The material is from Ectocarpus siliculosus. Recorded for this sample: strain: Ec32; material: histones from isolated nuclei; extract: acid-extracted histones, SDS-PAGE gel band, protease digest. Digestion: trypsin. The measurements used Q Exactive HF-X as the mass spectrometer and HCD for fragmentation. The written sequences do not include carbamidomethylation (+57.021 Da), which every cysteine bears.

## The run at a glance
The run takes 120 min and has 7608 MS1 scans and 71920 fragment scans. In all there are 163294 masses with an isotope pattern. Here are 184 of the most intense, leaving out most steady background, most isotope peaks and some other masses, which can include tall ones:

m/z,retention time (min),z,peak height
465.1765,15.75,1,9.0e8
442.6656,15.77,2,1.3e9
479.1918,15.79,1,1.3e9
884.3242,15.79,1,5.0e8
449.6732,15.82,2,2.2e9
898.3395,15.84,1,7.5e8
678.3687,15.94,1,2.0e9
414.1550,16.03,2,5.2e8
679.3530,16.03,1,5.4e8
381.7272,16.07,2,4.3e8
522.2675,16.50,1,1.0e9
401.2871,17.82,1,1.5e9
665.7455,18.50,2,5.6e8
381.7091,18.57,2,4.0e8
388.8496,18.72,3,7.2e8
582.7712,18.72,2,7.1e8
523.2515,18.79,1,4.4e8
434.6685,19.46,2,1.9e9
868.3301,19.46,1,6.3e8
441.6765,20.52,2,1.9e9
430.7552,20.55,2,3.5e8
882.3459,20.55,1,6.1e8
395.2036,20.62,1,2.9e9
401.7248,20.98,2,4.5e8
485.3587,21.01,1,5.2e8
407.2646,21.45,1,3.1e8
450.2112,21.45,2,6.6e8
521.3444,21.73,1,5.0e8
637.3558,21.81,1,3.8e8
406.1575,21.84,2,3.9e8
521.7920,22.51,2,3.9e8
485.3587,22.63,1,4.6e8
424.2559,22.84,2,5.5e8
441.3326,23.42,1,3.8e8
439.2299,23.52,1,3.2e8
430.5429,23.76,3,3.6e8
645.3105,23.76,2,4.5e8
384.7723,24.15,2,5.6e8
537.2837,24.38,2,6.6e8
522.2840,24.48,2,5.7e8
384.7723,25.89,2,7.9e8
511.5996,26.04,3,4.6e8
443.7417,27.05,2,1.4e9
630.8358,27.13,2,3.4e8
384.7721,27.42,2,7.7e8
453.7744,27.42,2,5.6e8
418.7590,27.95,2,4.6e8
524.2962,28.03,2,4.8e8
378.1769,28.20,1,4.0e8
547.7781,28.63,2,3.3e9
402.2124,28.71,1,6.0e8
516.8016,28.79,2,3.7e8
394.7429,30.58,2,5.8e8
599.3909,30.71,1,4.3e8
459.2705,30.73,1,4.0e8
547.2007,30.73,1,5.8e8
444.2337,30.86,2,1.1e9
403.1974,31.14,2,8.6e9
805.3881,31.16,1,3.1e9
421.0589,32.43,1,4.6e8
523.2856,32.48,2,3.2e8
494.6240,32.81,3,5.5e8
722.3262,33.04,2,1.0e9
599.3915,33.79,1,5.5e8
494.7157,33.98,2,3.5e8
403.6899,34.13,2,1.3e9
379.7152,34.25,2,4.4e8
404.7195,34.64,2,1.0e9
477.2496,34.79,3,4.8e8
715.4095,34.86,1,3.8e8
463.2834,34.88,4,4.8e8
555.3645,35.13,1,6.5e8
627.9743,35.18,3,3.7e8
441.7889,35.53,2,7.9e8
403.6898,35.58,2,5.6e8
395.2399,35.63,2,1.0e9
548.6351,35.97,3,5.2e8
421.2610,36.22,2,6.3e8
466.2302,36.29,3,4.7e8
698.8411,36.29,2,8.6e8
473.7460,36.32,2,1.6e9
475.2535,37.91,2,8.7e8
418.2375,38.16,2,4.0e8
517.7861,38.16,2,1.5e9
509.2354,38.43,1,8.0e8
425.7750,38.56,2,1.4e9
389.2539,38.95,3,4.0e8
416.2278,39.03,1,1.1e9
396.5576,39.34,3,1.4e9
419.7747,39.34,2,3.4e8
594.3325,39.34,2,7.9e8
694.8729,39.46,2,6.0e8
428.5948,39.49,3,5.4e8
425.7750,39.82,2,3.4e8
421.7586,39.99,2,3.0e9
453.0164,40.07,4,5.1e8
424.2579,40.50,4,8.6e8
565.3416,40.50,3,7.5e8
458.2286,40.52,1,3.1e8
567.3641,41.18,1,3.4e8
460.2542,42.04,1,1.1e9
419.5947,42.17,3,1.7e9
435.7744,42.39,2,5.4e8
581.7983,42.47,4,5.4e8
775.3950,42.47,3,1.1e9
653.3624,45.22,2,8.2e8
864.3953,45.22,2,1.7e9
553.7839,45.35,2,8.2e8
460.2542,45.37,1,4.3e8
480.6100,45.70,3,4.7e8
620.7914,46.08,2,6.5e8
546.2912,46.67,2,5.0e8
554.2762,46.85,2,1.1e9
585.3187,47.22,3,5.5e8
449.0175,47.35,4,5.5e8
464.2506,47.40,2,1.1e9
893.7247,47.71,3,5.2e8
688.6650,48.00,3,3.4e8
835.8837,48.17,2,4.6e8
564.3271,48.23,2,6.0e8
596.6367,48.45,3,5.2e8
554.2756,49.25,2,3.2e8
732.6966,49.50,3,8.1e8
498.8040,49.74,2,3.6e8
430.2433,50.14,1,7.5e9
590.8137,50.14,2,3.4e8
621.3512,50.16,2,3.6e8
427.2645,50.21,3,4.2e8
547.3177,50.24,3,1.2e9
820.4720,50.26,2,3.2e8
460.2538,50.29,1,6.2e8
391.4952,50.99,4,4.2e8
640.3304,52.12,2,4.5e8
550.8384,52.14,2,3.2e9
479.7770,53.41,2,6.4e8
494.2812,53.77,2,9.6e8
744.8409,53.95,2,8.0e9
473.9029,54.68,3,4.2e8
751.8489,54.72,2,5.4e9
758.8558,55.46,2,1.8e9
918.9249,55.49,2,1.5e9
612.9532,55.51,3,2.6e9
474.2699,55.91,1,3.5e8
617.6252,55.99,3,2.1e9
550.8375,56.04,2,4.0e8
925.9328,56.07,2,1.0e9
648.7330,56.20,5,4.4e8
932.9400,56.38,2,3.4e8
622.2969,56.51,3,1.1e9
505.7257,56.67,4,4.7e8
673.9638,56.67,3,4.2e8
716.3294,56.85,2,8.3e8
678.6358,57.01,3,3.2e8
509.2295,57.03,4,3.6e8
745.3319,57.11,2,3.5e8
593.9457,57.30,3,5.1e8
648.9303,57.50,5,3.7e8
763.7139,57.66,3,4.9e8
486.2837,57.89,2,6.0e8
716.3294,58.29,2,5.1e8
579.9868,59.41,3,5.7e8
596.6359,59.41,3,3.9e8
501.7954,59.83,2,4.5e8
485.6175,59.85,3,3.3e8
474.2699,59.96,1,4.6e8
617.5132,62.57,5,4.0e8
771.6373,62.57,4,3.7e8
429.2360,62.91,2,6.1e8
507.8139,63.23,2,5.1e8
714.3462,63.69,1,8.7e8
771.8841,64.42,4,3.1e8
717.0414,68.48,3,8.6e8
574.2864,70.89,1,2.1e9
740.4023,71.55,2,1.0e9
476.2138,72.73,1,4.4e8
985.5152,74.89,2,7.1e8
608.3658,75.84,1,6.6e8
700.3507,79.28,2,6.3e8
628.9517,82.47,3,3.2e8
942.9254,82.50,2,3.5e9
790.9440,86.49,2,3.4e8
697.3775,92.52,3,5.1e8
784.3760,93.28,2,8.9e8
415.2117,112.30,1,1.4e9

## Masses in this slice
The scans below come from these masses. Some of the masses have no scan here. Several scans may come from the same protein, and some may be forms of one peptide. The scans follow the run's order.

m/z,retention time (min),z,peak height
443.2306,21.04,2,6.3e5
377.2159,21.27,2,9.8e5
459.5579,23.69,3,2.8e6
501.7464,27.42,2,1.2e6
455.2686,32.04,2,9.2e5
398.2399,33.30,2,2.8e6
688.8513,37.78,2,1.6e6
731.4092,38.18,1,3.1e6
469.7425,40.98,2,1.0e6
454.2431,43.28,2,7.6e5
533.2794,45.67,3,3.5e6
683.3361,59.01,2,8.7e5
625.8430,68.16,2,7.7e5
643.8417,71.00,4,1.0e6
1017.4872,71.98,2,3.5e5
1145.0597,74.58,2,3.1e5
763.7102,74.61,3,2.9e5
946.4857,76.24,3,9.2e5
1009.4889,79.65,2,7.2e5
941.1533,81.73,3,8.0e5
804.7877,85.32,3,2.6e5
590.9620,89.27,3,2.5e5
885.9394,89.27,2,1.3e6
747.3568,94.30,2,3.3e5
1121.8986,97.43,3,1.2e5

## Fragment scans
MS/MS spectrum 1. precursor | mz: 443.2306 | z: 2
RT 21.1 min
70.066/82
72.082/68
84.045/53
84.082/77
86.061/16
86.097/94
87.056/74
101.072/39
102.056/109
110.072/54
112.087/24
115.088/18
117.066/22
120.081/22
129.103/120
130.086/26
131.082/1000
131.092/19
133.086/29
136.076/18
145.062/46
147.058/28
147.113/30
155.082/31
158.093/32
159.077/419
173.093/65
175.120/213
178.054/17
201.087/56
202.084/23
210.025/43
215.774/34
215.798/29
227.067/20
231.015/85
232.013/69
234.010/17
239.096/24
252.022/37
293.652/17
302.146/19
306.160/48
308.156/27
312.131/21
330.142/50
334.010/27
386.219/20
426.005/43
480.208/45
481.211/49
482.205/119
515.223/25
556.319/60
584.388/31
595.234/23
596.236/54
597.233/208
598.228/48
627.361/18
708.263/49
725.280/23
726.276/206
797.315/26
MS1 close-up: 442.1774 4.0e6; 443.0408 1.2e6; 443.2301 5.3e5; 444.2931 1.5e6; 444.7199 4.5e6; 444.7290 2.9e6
Ranked matches:
- SGGGAIGGGPR | 99%
Annotation:
- y1 +R, 175.120
- y4 +GGP, 386.219
- y6 +IG, 556.319
- y7 +A, 627.361
- b2 +SG, 145.062
- b3 +G, 202.084
- b5 +GA, 330.142
- y1-NH3, 158.093
- b5-H2O, 312.131
- a2, 117.066
- a5, 302.146
- imm(P), 70.066
- imm(L/I), 86.097
- imm(R-NH3), 112.087

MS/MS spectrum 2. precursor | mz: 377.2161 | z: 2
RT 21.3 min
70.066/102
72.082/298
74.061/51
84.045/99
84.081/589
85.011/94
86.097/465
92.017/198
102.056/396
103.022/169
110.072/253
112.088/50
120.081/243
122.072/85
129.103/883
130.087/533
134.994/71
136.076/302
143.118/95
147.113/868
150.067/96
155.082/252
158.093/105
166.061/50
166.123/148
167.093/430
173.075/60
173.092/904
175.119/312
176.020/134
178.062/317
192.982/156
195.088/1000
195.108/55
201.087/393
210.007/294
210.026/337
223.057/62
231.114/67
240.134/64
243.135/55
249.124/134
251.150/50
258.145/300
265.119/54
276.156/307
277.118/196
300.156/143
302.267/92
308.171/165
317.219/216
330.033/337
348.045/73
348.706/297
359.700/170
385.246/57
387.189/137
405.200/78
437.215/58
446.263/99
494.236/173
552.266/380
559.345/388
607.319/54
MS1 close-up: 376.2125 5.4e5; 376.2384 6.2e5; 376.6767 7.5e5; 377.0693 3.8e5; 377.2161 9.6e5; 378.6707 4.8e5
Ranked matches:
- GHLEGLK | 99%
Annotation:
- y1 +K, 147.113
- y3 +GL, 317.219
- y4 +E, 446.263
- y5 +L, 559.345
- y6^2+ +H, 348.706
- b2 +GH, 195.088
- b3 +L, 308.171
- b4 +E, 437.215
- b5 +G, 494.236
- b6 +L, 607.319
- y1-H2O, 129.103
- y1-NH3, 130.087
- a2, 167.093
- internal LEG, 300.156
- imm(E-H2O), 84.045
- imm(K-NH3), 84.081
- imm(L/I), 86.097
- imm(E), 102.056
- imm(H), 110.072

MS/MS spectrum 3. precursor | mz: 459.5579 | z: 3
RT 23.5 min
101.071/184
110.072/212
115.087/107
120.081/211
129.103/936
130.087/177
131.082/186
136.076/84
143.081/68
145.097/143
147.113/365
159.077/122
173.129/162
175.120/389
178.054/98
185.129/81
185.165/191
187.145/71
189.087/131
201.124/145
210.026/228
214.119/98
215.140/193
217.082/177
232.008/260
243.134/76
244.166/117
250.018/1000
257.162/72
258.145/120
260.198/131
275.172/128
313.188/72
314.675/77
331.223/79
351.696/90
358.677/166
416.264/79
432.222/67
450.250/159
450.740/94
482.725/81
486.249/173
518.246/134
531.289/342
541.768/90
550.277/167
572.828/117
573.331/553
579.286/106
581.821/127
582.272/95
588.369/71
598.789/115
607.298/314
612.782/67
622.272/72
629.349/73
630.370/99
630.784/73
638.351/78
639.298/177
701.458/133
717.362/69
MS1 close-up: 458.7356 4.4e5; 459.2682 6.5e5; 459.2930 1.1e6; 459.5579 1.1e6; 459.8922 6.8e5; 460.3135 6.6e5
Ranked matches:
- VNQAM[Oxidation]DEIERR | 90%
Annotation:
- y1 +R, 175.120
- y2 +R, 331.223
- y5^2+ +EIE, 351.696
- y7^2+ +M[Oxidation]D, 482.725
- y8^2+ +A, 518.246
- y9^2+ +Q, 582.272
- y10^2+ +N, 639.298
- b2 +VN, 214.119
- y8-CH4SO^2+, 486.249
- y9-CH4SO^2+, 550.277
- y10-CH4SO^2+, 607.298
- y10-NH3^2+, 630.784
- imm(Q), 101.071

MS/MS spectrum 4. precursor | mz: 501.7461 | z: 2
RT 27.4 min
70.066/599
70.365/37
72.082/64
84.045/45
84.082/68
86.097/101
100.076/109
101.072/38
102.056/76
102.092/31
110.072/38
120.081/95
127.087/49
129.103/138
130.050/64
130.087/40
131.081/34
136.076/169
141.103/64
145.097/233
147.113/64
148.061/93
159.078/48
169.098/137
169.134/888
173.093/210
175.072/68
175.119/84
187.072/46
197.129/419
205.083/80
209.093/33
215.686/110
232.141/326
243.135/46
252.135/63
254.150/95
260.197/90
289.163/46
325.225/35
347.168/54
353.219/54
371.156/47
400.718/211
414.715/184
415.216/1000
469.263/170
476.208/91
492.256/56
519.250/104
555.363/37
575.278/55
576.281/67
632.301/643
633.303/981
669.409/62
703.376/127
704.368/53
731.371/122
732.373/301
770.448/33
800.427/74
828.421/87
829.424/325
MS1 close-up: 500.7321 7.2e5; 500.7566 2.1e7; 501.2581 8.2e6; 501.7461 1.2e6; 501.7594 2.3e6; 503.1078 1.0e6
Ranked matches:
- DSPALTENR | 85%
Annotation:
- y1 +R, 175.119
- y2 +N, 289.163
- y4 +TE, 519.250
- y6 +AL, 703.376
- y7 +P, 800.427
- y7^2+, 400.718
- b4, 371.156
- a2, 175.072
- imm(P), 70.066
- imm(E-H2O), 84.045
- imm(L/I), 86.097
- imm(E), 102.056
Further peaks fit a co-eluting peptide: ATPVGVEDGR (2+), giving b2 173.093, y2 232.141, y3 347.168, y4 476.208, y5 575.278, y6 632.301, y7 731.371, y8 828.421

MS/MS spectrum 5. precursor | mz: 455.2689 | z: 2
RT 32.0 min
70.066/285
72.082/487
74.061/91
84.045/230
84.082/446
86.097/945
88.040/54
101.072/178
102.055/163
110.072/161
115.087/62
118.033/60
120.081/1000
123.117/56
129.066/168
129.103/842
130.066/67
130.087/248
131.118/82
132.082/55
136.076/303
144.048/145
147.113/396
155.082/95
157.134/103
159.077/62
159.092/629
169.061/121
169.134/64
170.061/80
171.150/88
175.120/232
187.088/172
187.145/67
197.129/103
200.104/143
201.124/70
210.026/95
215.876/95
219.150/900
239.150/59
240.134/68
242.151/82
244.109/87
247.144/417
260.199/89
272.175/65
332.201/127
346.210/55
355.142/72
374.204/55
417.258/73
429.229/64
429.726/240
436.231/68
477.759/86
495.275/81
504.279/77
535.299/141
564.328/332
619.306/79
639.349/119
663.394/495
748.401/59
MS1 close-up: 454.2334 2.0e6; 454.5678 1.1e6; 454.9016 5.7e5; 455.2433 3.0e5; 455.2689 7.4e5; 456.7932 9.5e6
Ranked matches:
- FVVFNRK | 95%
Annotation:
- y1 +K, 147.113
- y3 +NR, 417.258
- y4 +F, 564.328
- y5 +V, 663.394
- y5^2+, 332.201
- b2 +FV, 247.144
- b3 +V, 346.210
- y1-H2O, 129.103
- y1-NH3, 130.087
- a2, 219.150
- imm(V), 72.082
- imm(K-NH3), 84.082
- imm(F), 120.081

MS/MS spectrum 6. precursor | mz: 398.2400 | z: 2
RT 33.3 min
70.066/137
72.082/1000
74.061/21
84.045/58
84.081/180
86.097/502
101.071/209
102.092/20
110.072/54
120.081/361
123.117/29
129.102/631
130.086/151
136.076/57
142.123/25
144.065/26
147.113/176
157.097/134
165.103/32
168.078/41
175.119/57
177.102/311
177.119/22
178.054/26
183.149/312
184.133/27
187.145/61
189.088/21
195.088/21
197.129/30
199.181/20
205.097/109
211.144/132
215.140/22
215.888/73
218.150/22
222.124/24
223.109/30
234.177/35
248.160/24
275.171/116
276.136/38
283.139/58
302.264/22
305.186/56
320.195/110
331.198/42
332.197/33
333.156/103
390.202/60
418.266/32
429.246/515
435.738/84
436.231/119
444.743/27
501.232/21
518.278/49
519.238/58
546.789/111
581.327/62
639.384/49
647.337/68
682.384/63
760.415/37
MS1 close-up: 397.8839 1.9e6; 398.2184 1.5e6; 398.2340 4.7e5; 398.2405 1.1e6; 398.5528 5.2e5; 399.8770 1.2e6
Ranked matches:
- GVPIPGQK | 98%
Annotation:
- y1 +K, 147.113
- y2 +Q, 275.171
- y3 +G, 332.197
- y4 +P, 429.246
- y6 +PI, 639.384
- y6^2+, 320.195
- b2 +GV, 157.097
- y1-NH3, 130.086
- a2, 129.102
- internal PI-CO, 183.149
- internal VP, 197.129
- internal PI, 211.144
- internal PGQ, 283.139
- imm(P), 70.066
- imm(V), 72.082
- imm(Q-NH3), 84.045
- imm(K-NH3), 84.081
- imm(L/I), 86.097
- imm(Q), 101.071

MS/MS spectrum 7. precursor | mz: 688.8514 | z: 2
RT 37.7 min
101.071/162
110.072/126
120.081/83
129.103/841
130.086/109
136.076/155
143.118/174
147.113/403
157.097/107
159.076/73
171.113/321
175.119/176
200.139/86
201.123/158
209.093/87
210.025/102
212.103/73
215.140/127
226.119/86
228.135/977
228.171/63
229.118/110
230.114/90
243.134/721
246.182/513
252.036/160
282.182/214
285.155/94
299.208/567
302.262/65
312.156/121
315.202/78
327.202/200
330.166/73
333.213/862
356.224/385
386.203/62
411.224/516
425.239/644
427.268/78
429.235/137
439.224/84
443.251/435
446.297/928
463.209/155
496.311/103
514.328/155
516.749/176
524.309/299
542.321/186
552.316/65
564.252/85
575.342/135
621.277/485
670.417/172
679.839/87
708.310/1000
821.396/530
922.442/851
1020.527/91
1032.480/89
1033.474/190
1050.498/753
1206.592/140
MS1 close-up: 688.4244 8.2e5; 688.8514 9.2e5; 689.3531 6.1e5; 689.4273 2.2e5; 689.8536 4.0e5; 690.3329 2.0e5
Ranked matches:
- VAGVQTLSGTGACR | 99%
Annotation:
- y1 +R, 175.119
- y4 +GAC, 463.209
- y5 +T, 564.252
- y6 +G, 621.277
- y7 +S, 708.310
- y8 +L, 821.396
- y9 +T, 922.442
- y10 +Q, 1050.498
- y12 +GV, 1206.592
- b2 +VA, 171.113
- b3 +G, 228.135
- b4 +V, 327.202
- y10-H2O, 1032.480
- y10-NH3, 1033.474
- y10-H2O^2+, 516.749
- a2, 143.118
- a3, 200.139
- a4, 299.208
- prec-H2O^2+, 679.839
- internal TGA-H2O, 212.103
- internal TGA, 230.114
- internal GVQ, 285.155
- internal GVQT, 386.203
- imm(Q), 101.071

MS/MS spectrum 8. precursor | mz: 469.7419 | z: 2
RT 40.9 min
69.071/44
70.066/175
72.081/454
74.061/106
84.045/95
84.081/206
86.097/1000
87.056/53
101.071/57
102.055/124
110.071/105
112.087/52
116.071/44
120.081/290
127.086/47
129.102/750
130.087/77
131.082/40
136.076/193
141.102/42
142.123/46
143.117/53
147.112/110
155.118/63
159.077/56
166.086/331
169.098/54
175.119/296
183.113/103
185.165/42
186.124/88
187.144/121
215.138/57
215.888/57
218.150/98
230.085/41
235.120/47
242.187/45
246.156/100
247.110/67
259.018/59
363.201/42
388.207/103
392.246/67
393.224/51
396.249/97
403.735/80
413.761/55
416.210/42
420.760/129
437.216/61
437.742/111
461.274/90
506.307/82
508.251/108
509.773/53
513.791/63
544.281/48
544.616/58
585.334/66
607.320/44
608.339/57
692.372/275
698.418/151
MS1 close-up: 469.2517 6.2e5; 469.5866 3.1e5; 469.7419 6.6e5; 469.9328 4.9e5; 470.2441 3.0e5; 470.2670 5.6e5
Ranked matches:
- VM[Oxidation]GELFAR | 99%
Annotation:
- y1 +R, 175.119
- y2 +A, 246.156
- y3 +F, 393.224
- y4 +L, 506.307
- y6 +GE, 692.372
- b2 +VM[Oxidation], 247.110
- b2-CH4SO, 183.113
- prec-CH4SO^2+, 437.742
- imm(V), 72.081
- imm(E-H2O), 84.045
- imm(L/I), 86.097
- imm(E), 102.055
- imm(R-NH3), 112.087
- imm(F), 120.081

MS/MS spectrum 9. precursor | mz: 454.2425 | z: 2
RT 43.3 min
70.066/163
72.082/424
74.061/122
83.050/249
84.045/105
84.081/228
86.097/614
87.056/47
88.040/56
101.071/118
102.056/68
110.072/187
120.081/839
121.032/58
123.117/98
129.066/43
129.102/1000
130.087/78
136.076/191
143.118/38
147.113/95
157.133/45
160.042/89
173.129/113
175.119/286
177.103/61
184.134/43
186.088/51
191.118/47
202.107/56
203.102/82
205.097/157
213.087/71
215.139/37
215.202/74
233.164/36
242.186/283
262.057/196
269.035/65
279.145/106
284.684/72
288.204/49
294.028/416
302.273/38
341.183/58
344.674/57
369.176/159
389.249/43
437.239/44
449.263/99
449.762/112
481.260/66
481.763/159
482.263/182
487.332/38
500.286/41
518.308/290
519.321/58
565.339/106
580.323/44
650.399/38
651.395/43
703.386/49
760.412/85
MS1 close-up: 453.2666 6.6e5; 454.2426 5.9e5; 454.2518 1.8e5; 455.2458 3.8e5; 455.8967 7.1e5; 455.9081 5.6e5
Ranked matches:
- FGGQPFVR | 95%
Annotation:
- y1 +R, 175.119
- y4 +PFV, 518.308
- y6 +GQ, 703.386
- y7 +G, 760.412
- b2 +FG, 205.097
- a2, 177.103
- imm(P), 70.066
- imm(V), 72.082
- imm(Q-NH3), 84.045
- imm(Q), 101.071
- imm(F), 120.081

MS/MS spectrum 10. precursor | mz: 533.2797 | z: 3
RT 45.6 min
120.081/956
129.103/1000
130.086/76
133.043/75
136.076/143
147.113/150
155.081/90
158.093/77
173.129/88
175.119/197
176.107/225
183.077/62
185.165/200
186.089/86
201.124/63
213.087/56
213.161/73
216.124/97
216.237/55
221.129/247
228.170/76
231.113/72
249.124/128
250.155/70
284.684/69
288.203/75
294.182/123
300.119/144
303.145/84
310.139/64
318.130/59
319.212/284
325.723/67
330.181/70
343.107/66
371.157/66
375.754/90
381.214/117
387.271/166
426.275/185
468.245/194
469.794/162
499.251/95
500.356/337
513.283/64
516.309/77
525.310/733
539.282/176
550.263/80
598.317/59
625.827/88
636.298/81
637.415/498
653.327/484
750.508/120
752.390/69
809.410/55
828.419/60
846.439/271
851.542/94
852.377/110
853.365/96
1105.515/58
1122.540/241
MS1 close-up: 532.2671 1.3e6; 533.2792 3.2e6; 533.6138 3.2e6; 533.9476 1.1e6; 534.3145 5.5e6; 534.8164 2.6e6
Ranked matches:
- FTVKPDTGVNASSFK | 99%
Annotation:
- y1 +K, 147.113
- y2 +F, 294.182
- y3 +S, 381.214
- y4 +S, 468.245
- y5 +A, 539.282
- y6 +N, 653.327
- y7 +V, 752.390
- y8 +G, 809.410
- y11 +PDT, 1122.540
- y12^2+ +K, 625.827
- b2 +FT, 249.124
- b8, 846.439
- y1-H2O, 129.103
- y1-NH3, 130.086
- y6-NH3, 636.298
- y11-NH3, 1105.515
- b2-H2O, 231.113
- b3-H2O, 330.181
- b8-H2O, 828.419
- a2, 221.129
- internal PDTG, 371.157
- imm(F), 120.081

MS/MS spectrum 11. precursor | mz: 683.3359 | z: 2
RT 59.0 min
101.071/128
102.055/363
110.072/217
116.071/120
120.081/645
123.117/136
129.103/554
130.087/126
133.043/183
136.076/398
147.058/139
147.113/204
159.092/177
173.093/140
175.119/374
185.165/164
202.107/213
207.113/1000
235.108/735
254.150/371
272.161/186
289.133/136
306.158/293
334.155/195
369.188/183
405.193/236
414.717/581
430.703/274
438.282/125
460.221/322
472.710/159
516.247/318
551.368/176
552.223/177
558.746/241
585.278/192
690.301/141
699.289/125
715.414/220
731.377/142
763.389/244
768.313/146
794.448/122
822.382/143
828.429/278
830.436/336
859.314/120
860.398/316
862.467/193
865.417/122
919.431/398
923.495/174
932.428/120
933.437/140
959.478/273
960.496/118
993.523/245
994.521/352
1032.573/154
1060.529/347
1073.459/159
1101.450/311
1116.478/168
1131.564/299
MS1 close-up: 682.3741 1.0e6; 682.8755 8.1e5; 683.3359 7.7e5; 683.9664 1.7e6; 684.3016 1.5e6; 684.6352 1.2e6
Ranked matches:
- SFATEDAQDLIR | 99%
Annotation:
- y1 +R, 175.119
- y6, 715.414
- y7 +D, 830.436
- y8 +E, 959.478
- y9 +T, 1060.529
- y10 +A, 1131.564
- b2 +SF, 235.108
- a2, 207.113
- imm(Q), 101.071
- imm(E), 102.055
- imm(F), 120.081

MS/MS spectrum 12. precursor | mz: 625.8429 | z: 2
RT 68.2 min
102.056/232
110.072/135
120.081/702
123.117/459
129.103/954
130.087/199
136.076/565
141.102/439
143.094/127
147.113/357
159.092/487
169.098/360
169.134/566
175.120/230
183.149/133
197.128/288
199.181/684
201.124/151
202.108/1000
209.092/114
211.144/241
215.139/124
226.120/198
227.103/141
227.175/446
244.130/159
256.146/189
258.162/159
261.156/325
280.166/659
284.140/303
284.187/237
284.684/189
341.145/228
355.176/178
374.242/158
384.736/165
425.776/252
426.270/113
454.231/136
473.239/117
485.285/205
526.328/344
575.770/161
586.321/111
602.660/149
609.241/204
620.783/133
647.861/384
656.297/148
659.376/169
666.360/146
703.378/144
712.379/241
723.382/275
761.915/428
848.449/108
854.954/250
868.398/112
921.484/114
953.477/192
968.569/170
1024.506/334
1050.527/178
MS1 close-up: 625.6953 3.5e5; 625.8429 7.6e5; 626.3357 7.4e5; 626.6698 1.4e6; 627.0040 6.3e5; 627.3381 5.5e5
Ranked matches:
- LLATEGPGAFFK | 90%
Annotation:
- y1 +K, 147.113
- y6, 666.360
- y7 +G, 723.382
- y9 +TE, 953.477
- y10 +A, 1024.506
- b2 +LL, 227.175
- y1-H2O, 129.103
- y1-NH3, 130.087
- a2, 199.181
- imm(E), 102.056
- imm(F), 120.081

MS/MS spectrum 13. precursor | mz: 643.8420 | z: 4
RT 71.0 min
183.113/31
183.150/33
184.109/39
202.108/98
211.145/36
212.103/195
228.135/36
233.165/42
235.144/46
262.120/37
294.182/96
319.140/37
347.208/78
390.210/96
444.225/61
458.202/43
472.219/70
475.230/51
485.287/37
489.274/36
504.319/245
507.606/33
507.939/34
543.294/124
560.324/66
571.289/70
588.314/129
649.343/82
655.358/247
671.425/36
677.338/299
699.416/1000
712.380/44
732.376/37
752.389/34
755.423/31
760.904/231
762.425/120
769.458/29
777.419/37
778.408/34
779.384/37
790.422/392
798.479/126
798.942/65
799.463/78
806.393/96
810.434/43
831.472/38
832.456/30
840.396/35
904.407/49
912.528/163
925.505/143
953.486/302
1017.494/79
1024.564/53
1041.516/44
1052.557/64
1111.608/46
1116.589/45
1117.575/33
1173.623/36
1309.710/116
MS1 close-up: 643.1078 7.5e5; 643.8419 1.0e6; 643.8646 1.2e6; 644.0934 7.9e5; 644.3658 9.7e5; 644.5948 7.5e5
Ranked matches:
- FRGTGSAIYVPNPTWGNHIPIFK | 90%
Annotation:
- y2 +FK, 294.182
- y4 +PI, 504.319
- y9, 1111.608
- y11 +PT, 1309.710
- y11^2+, 655.358
- y12^2+ +N, 712.380
- y13^2+ +P, 760.904
- y13^3+, 507.606
- y14^2+ +V, 810.434
- b7, 677.338
- b8 +I, 790.422
- b9 +Y, 953.486
- b10 +V, 1052.557
- y13-NH3^2+, 752.389
- a7, 649.343
- a8, 762.425
- a10, 1024.564
- y13^3+ isotope, 507.939
Further peaks fit a co-eluting peptide: LGGFNVPLVGTGR (2+), giving b3 228.135, y4 390.210, b6 588.314, y7 699.416, y9 912.528

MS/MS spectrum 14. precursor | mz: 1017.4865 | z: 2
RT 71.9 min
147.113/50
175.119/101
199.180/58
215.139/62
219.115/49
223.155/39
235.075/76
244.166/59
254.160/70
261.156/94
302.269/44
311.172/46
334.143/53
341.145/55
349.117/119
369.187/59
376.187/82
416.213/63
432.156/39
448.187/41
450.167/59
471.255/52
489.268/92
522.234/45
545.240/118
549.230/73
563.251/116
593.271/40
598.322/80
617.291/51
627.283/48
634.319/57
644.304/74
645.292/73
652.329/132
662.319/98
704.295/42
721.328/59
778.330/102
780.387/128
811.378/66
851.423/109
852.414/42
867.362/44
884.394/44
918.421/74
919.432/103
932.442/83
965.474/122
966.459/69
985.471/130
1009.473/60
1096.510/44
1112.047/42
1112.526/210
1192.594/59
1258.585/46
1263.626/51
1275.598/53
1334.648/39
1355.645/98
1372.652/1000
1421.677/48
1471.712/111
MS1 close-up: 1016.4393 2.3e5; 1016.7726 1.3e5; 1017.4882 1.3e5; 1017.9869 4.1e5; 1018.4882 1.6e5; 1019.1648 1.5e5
Ranked matches:
- LTNSM[Oxidation]VPYFNAGAYLDNK | 99%
Annotation:
- y1 +K, 147.113
- y2 +N, 261.156
- y3 +D, 376.187
- y4 +L, 489.268
- y5 +Y, 652.329
- y7 +GA, 780.387
- y8 +A, 851.423
- y9 +N, 965.474
- y10 +F, 1112.526
- y11 +Y, 1275.598
- y12 +P, 1372.652
- y13 +V, 1471.712
- b2 +LT, 215.139
- b4 +NS, 416.213
- b5 +M[Oxidation], 563.251
- b6 +V, 662.319
- y4-H2O, 471.255
- y5-H2O, 634.319
- y11-NH3, 1258.585
- b3-H2O, 311.172
- b5-H2O, 545.240
- b6-CH4SO, 598.322
- b6-H2O, 644.304
- b6-NH3, 645.292
- internal SM[Oxidation], 235.075
- internal SM[Oxidation]V, 334.143
- internal NSM[Oxidation], 349.117
- internal NSM[Oxidation]V, 448.187
- internal TNSM[Oxidation], 450.167
- internal PYFN, 522.234
- internal PYFNA, 593.271

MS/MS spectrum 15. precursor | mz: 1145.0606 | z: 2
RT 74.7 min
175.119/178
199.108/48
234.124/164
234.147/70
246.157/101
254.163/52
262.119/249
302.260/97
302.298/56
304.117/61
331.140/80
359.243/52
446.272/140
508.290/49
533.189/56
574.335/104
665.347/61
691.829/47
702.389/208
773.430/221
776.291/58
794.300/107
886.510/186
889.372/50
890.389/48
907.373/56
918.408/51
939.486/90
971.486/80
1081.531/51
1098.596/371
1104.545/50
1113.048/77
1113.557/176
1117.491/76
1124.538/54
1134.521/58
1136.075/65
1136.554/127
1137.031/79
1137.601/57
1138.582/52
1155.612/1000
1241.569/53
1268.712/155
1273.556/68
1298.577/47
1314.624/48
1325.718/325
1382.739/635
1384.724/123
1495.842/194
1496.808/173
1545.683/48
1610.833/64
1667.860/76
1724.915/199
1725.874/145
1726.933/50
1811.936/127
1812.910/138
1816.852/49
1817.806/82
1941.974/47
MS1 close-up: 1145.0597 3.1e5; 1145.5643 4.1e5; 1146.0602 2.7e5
Ranked matches:
- NFSESGGDLGGLGPDLAQQSLAR | 99%
Annotation:
- y1 +R, 175.119
- y2 +A, 246.157
- y3 +L, 359.243
- y4 +S, 446.272
- y5 +Q, 574.335
- y6 +Q, 702.389
- y7 +A, 773.430
- y8 +L, 886.510
- y10 +PD, 1098.596
- y11 +G, 1155.612
- y12 +L, 1268.712
- y13 +G, 1325.718
- y14 +G, 1382.739
- y15 +L, 1495.842
- y16 +D, 1610.833
- y17 +G, 1667.860
- y18 +G, 1724.915
- y19 +S, 1811.936
- b2 +NF, 262.119
- b8, 794.300
- b9 +L, 907.373
- b12 +GGL, 1134.521
- y11-H2O, 1137.601
- y11-NH3, 1138.582
- b3-H2O, 331.140
- b8-H2O, 776.291
- b9-H2O, 889.372
- b12-NH3, 1117.491
- a2, 234.124
- prec-H2O^2+, 1136.075
- prec-NH3^2+, 1136.554
- internal SES, 304.117

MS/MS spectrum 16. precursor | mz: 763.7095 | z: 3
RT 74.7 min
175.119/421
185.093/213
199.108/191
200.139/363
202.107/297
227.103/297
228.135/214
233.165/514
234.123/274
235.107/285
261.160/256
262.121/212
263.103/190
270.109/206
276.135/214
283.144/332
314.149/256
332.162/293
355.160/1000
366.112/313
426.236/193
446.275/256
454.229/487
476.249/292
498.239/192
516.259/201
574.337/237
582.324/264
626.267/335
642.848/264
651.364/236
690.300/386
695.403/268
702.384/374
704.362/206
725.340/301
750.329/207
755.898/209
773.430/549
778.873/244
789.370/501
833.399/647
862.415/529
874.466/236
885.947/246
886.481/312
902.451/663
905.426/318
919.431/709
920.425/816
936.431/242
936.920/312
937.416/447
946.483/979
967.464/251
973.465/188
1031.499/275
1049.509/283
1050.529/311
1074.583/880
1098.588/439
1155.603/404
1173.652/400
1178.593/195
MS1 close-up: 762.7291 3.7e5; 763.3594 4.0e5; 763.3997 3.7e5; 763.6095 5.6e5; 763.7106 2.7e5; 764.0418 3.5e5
The same neutral mass as scan 15, at another charge and at about the same time. The peaks in common include scan 15's b2, y1, y4, y5, y6, y7, y10 and y11.
Ranked matches:
- NFSESGGDLGGLGPDLAQQSLAR | 90%
Annotation:
- y1 +R, 175.119
- y4 +SLA, 446.275
- y5 +Q, 574.337
- y6 +Q, 702.384
- y7 +A, 773.430
- y10 +PDL, 1098.588
- y11 +G, 1155.603
- b2 +NF, 262.121
- a2, 234.123

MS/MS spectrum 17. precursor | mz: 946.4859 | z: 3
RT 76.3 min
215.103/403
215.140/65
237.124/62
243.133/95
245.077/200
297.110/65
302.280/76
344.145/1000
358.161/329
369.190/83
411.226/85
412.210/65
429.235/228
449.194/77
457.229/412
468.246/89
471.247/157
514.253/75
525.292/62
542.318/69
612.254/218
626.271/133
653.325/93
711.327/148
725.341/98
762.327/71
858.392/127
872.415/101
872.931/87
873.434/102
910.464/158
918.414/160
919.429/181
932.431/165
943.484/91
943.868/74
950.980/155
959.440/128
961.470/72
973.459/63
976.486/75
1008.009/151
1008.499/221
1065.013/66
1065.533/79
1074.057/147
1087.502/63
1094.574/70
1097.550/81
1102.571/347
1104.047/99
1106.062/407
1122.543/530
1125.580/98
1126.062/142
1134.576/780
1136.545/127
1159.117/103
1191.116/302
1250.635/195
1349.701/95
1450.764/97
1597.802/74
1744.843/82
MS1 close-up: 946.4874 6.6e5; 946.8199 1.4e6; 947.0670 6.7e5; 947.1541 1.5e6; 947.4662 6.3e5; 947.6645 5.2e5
Compared with scan 10, this peptide measures about 1239.62 Da heavier. Shared peaks include that scan's y4, y6 and y11.
Ranked matches:
- VDEILGPVNGVM[Oxidation]FTVKPDTGVNASSFK | 99%
Annotation:
- y4, 468.246
- y6 +NA, 653.325
- y9 +TGV, 910.464
- y11 +PD, 1122.543
- y12 +K, 1250.635
- y13 +V, 1349.701
- y14 +T, 1450.764
- y15 +F, 1597.802
- y16 +M[Oxidation], 1744.843
- y16^2+, 872.931
- y18^2+ +GV, 950.980
- y19^2+ +N, 1008.009
- y21^2+ +PV, 1106.062
- y22^2+ +G, 1134.576
- y23^2+ +L, 1191.116
- b2 +VD, 215.103
- b3 +E, 344.145
- b4 +I, 457.229
- y21-CH4SO^2+, 1074.057
- y21-NH3^2+, 1097.550
- y22-CH4SO^2+, 1102.571
- y22-H2O^2+, 1125.580
- y22-NH3^2+, 1126.062
- y23-CH4SO^2+, 1159.117
- a4, 429.235
- internal EI-CO, 215.140
- internal EI, 243.133
- internal DE, 245.077
- internal DEI, 358.161
- internal DEIL, 471.247
- y16^2+ isotope, 873.434

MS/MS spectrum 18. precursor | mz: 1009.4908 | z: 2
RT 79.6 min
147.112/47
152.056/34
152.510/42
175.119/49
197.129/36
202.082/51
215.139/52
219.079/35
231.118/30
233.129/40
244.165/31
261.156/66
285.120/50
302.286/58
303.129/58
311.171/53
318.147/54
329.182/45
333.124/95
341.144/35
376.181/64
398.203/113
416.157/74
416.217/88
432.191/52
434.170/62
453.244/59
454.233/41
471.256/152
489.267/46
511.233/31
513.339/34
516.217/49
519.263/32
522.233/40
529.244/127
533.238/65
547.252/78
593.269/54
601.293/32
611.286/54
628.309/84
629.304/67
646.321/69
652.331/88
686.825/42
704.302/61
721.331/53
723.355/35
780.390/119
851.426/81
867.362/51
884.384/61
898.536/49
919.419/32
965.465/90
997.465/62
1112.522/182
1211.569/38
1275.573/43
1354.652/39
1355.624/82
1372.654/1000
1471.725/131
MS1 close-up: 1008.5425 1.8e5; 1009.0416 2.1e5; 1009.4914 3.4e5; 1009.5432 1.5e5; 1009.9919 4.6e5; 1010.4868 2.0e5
Against scan 14, this peptide measures about 15.99 Da lighter. Shared peaks include that scan's y4, y5, y7, y8, y9, y10, y12 and y13. Moved by the same mass: scan 14's b5 to 547.252, b6 to 646.321.
Ranked matches:
- LTNSMVPYFNAGAYLDNK | 99%
Annotation:
- y1 +K, 147.112
- y2 +N, 261.156
- y3 +D, 376.181
- y4 +L, 489.267
- y5 +Y, 652.331
- y7 +GA, 780.390
- y8 +A, 851.426
- y9 +N, 965.465
- y10 +F, 1112.522
- y12 +PY, 1372.654
- y12^2+, 686.825
- y13 +V, 1471.725
- b2 +LT, 215.139
- b3 +N, 329.182
- b4 +S, 416.217
- b5 +M, 547.252
- b6 +V, 646.321
- y4-H2O, 471.256
- y12-H2O, 1354.652
- y12-NH3, 1355.624
- b2-H2O, 197.129
- b3-H2O, 311.171
- b4-H2O, 398.203
- b5-H2O, 529.244
- b6-H2O, 628.309
- b6-NH3, 629.304
- a5, 519.263
- internal NS, 202.082
- internal SM, 219.079
- internal MV, 231.118
- internal TNS-H2O, 285.120
- internal TNS, 303.129
- internal SMV, 318.147
- internal NSM, 333.124
- internal NSMV, 432.191
- internal TNSM, 434.170
- internal PYFN, 522.233
- internal PYFNA, 593.269

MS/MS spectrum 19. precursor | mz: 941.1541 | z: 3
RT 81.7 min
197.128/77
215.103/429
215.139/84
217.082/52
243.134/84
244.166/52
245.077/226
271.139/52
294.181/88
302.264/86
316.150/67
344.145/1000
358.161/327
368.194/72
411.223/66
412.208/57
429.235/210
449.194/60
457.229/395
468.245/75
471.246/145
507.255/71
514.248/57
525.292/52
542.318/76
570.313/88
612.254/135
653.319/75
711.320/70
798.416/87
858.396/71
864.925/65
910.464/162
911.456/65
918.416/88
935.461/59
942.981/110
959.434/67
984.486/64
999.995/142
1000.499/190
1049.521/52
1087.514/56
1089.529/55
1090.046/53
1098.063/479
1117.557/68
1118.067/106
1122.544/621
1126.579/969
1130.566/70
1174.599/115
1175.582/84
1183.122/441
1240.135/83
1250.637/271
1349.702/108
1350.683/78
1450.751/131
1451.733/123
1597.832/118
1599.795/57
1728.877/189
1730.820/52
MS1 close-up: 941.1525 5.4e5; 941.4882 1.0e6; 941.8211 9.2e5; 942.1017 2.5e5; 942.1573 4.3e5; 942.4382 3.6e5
Against scan 17, the neutral mass is about 16.00 Da lighter. The peaks in common include that scan's y4, y6, y9, y11, y12, y13, y14 and y15. Shifted by that mass, divided by the ion's charge: that scan's y16 to 1728.877, y16^2+ to 864.925, y18^2+ to 942.981, y19^2+ to 999.995, y21^2+ to 1098.063.
Ranked matches:
- VDEILGPVNGVMFTVKPDTGVNASSFK | 99%
Annotation:
- y2 +FK, 294.181
- y4 +SS, 468.245
- y6 +NA, 653.319
- y9 +TGV, 910.464
- y11 +PD, 1122.544
- y12 +K, 1250.637
- y13 +V, 1349.702
- y14 +T, 1450.751
- y15 +F, 1597.832
- y16 +M, 1728.877
- y16^2+, 864.925
- y18^2+ +GV, 942.981
- y19^2+ +N, 999.995
- y21^2+ +PV, 1098.063
- y22^2+ +G, 1126.579
- y23^2+ +L, 1183.122
- b2 +VD, 215.103
- b3 +E, 344.145
- b4 +I, 457.229
- b5 +L, 570.313
- y22-H2O^2+, 1117.557
- y22-NH3^2+, 1118.067
- y23-NH3^2+, 1174.599
- a3, 316.150
- a4, 429.235
- a5, 542.318
- internal PV, 197.128
- internal EI-CO, 215.139
- internal DT, 217.082
- internal EI, 243.134
- internal DE, 245.077
- internal VNG, 271.139
- internal DEI, 358.161
- internal GPVN, 368.194
- internal DEIL, 471.246
- y19^2+ isotope, 1000.499

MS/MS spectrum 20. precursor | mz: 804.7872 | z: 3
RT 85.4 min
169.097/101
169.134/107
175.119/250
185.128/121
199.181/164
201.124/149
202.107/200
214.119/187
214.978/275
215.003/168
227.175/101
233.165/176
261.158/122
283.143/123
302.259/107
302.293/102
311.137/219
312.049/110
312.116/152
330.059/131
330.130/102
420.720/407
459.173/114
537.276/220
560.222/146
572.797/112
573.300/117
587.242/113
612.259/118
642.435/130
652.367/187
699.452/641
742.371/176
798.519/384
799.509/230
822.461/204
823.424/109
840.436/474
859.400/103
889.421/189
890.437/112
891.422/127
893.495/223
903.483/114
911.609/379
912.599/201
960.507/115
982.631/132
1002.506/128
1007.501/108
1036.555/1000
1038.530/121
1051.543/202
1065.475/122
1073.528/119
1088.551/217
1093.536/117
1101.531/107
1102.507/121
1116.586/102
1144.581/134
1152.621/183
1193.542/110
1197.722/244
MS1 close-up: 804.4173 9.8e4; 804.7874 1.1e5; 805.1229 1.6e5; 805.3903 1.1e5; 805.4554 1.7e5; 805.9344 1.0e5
Ranked matches:
- GNNRQTAFLAAAGGTALVGGLLLAR | 99%
Annotation:
- y1 +R, 175.119
- y6, 642.435
- y7 +G, 699.452
- y8 +V, 798.519
- y9 +L, 911.609
- y10 +A, 982.631
- y13 +GGT, 1197.722
- b7, 742.371
- b8 +F, 889.421
- b9 +L, 1002.506
- b10 +A, 1073.528
- b10^2+, 537.276
- b11 +A, 1144.581
- b11^2+, 572.797
- a11, 1116.586
- internal AAA, 214.119
- b11^2+ isotope, 573.300

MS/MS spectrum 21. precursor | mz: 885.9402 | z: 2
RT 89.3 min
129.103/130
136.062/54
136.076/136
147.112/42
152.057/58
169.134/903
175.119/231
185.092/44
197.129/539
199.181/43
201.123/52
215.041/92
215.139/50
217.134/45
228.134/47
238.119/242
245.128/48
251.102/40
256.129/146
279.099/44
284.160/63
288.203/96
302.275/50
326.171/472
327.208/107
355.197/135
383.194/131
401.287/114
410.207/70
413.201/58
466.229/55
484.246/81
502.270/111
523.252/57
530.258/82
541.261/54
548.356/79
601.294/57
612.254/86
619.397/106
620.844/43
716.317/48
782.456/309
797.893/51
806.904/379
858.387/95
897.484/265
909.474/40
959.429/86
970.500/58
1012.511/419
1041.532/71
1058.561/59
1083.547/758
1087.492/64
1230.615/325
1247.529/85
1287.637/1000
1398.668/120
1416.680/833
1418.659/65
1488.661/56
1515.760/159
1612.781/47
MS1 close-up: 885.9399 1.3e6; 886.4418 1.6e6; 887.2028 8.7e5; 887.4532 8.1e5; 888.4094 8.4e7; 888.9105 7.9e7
Ranked matches:
- ASPVEGFADDYAFLIR | 99%
Annotation:
- y1 +R, 175.119
- y2 +I, 288.203
- y3 +L, 401.287
- y4 +F, 548.356
- y5 +A, 619.397
- y6 +Y, 782.456
- y7 +D, 897.484
- y8 +D, 1012.511
- y9 +A, 1083.547
- y10 +F, 1230.615
- y11 +G, 1287.637
- y12 +E, 1416.680
- y13 +V, 1515.760
- y14^2+ +P, 806.904
- b3 +ASP, 256.129
- b4 +V, 355.197
- b6 +EG, 541.261
- y12-H2O, 1398.668
- y14-H2O^2+, 797.893
- b3-H2O, 238.119
- b5-H2O, 466.229
- b6-H2O, 523.252
- a3, 228.134
- internal PV-CO, 169.134
- internal SP, 185.092
- internal PV, 197.129
- internal DY-CO, 251.102
- internal DY, 279.099
- internal SPV, 284.160
- internal PVE, 326.171
- internal PVEG, 383.194
- internal SPVE, 413.201
- internal PVEGF, 530.258
- internal PVEGFA, 601.294
- imm(Y), 136.076

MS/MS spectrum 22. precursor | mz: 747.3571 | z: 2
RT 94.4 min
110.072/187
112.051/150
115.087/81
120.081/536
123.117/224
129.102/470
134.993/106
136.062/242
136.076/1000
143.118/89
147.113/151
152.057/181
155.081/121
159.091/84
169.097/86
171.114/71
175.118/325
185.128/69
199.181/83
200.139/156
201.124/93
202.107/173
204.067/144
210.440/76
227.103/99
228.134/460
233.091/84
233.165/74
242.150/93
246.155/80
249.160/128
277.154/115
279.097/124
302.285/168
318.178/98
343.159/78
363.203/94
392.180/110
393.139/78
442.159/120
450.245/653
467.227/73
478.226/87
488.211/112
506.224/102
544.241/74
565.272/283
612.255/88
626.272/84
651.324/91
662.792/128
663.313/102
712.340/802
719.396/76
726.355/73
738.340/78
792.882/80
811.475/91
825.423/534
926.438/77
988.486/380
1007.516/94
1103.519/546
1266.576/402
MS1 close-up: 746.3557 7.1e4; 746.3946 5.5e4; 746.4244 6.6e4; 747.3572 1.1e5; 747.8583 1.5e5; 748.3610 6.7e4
Ranked matches:
- GGIYDYLFDGFAR | 99%
Annotation:
- y1 +R, 175.118
- y2 +A, 246.155
- y4 +GF, 450.245
- y5 +D, 565.272
- y6 +F, 712.340
- y7 +L, 825.423
- y8 +Y, 988.486
- y9 +D, 1103.519
- y10 +Y, 1266.576
- b3 +GGI, 228.134
- b5 +YD, 506.224
- b5-H2O, 488.211
- a3, 200.139
- a5, 478.226
- internal GI-CO, 143.118
- internal GI, 171.114
- internal IY-CO, 249.160
- internal IY, 277.154
- internal YD, 279.097
- internal IYD, 392.180
- internal YDY, 442.159
- imm(F), 120.081
- imm(Y), 136.076

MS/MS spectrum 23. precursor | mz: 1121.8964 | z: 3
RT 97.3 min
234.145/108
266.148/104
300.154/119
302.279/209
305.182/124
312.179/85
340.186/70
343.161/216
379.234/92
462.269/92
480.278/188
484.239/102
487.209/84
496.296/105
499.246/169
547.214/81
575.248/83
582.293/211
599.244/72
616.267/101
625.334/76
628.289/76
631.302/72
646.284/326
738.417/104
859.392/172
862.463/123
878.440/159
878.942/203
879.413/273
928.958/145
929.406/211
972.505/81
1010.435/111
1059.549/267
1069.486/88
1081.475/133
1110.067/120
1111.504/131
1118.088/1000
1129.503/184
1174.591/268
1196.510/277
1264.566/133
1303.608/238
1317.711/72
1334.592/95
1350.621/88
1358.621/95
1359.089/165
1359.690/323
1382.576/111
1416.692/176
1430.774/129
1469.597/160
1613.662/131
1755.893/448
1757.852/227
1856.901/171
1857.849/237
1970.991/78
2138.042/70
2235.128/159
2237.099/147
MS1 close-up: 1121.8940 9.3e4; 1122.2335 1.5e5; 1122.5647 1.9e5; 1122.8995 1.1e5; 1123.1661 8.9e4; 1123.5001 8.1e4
Ranked matches:
- AAAEVGM[Oxidation]PEGSLPPALTPELLEDSSFLEALHR | 90%
Annotation:
- y2 +HR, 312.179
- y4 +AL, 496.296
- y5 +E, 625.334
- y6 +L, 738.417
- y8 +SF, 972.505
- y9 +S, 1059.549
- y10 +D, 1174.591
- y11 +E, 1303.608
- y12 +L, 1416.692
- y15 +PEL, 1755.893
- y15^2+, 878.440
- y16 +T, 1856.901
- y16^2+, 928.958
- y20, 2235.128
- y20^2+, 1118.088
- y25^2+, 1359.690
- b4, 343.161
- b6 +VG, 499.246
- b7 +M[Oxidation], 646.284
- b10 +PEG, 929.406
- b12 +SL, 1129.503
- b12-H2O, 1111.504
- internal PPA, 266.148
- internal AEV, 300.154
- internal PEL, 340.186
- internal PPALT, 480.278
- internal PEGSL, 484.239
- y15^2+ isotope, 878.942

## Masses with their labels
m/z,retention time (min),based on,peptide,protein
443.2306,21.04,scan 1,SGGGAIGGGPR,SNR17
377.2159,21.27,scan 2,GHLEGLK,AAT
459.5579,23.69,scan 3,VNQAM[Oxidation]DEIERR,Ribosomal protein S21 (D8LR13)
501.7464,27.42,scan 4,DSPALTENR,AAT
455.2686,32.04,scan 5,FVVFNRK,Bulb-type lectin domain-containing protein (D7FI44)
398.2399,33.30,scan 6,GVPIPGQK,Ribosomal protein S21 (D8LR13)
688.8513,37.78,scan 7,VAGVQTLSGTGACR,AAT
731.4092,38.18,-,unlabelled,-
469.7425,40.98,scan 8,VM[Oxidation]GELFAR,AAT
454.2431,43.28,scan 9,FGGQPFVR,Mitochondrial carrier protein (D8LCG5)
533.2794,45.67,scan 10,FTVKPDTGVNASSFK,H/ACA ribonucleoprotein complex subunit (D8LD14)
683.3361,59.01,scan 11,SFATEDAQDLIR,Bulb-type lectin domain-containing protein (D7FI44)
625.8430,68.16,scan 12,LLATEGPGAFFK,Mitochondrial carrier protein (D8LCG5)
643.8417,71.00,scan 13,FRGTGSAIYVPNPTWGNHIPIFK,AAT
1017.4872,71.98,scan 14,LTNSM[Oxidation]VPYFNAGAYLDNK,H/ACA ribonucleoprotein complex subunit (D8LD14)
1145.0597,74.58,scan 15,NFSESGGDLGGLGPDLAQQSLAR,SNR17
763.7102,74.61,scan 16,NFSESGGDLGGLGPDLAQQSLAR,SNR17
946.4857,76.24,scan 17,VDEILGPVNGVM[Oxidation]FTVKPDTGVNASSFK,H/ACA ribonucleoprotein complex subunit (D8LD14)
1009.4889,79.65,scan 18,LTNSMVPYFNAGAYLDNK,H/ACA ribonucleoprotein complex subunit (D8LD14)
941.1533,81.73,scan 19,VDEILGPVNGVMFTVKPDTGVNASSFK,H/ACA ribonucleoprotein complex subunit (D8LD14)
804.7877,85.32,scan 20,GNNRQTAFLAAAGGTALVGGLLLAR,Prolyl endopeptidase (D8LI02)
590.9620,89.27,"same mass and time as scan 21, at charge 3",ASPVEGFADDYAFLIR,Spermatogenesis-associated protein 20-like TRX domain-containing protein (D7FVT0)
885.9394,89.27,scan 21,ASPVEGFADDYAFLIR,Spermatogenesis-associated protein 20-like TRX domain-containing protein (D7FVT0)
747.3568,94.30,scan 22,GGIYDYLFDGFAR,Spermatogenesis-associated protein 20-like TRX domain-containing protein (D7FVT0)
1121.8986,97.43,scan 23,AAAEVGM[Oxidation]PEGSLPPALTPELLEDSSFLEALHR,Multifunctional methyltransferase subunit TRM112-like protein (D7G5K3)

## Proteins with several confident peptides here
- Scans 1, 15 and 16: 2 peptides of Soluble NSF Attachment Protein (SNAP) Receptor (SNARE) (SNR17, D8LHK7). These scans cover residues 115-148 of its 241 residues.
- Scans 2, 4, 7, 8 and 13: 5 peptides of Aspartate aminotransferase (AAT, D7FVR8). These scans cover residues 88-141 and 331-337 of its 401 residues.
- Scans 3 and 6: 2 peptides of Ribosomal protein S21 (Esi_0061_0120, D8LR13). These scans cover residues 29-39 and 92-99 of its 103 residues.
- Scans 5 and 11: 2 peptides of Bulb-type lectin domain-containing protein (Esi_0117_0045, D7FI44). These scans cover residues 582-593 and 816-822 of its 831 residues.
- Scans 9 and 12: 2 peptides of Mitochondrial carrier protein (Esi_0103_0060, D8LCG5). These scans cover residues 103-110 and 268-279 of its 326 residues.
- Scans 10, 14, 17, 18 and 19: 3 peptides of H/ACA ribonucleoprotein complex subunit (Esi_0112_0078, D8LD14). These scans cover residues 60-77 and 83-109 of its 115 residues.
- Scans 21 and 22: 2 peptides of Spermatogenesis-associated protein 20-like TRX domain-containing protein (Esi_0003_0009, D7FVT0). These scans cover residues 272-284 and 546-561 of its 808 residues.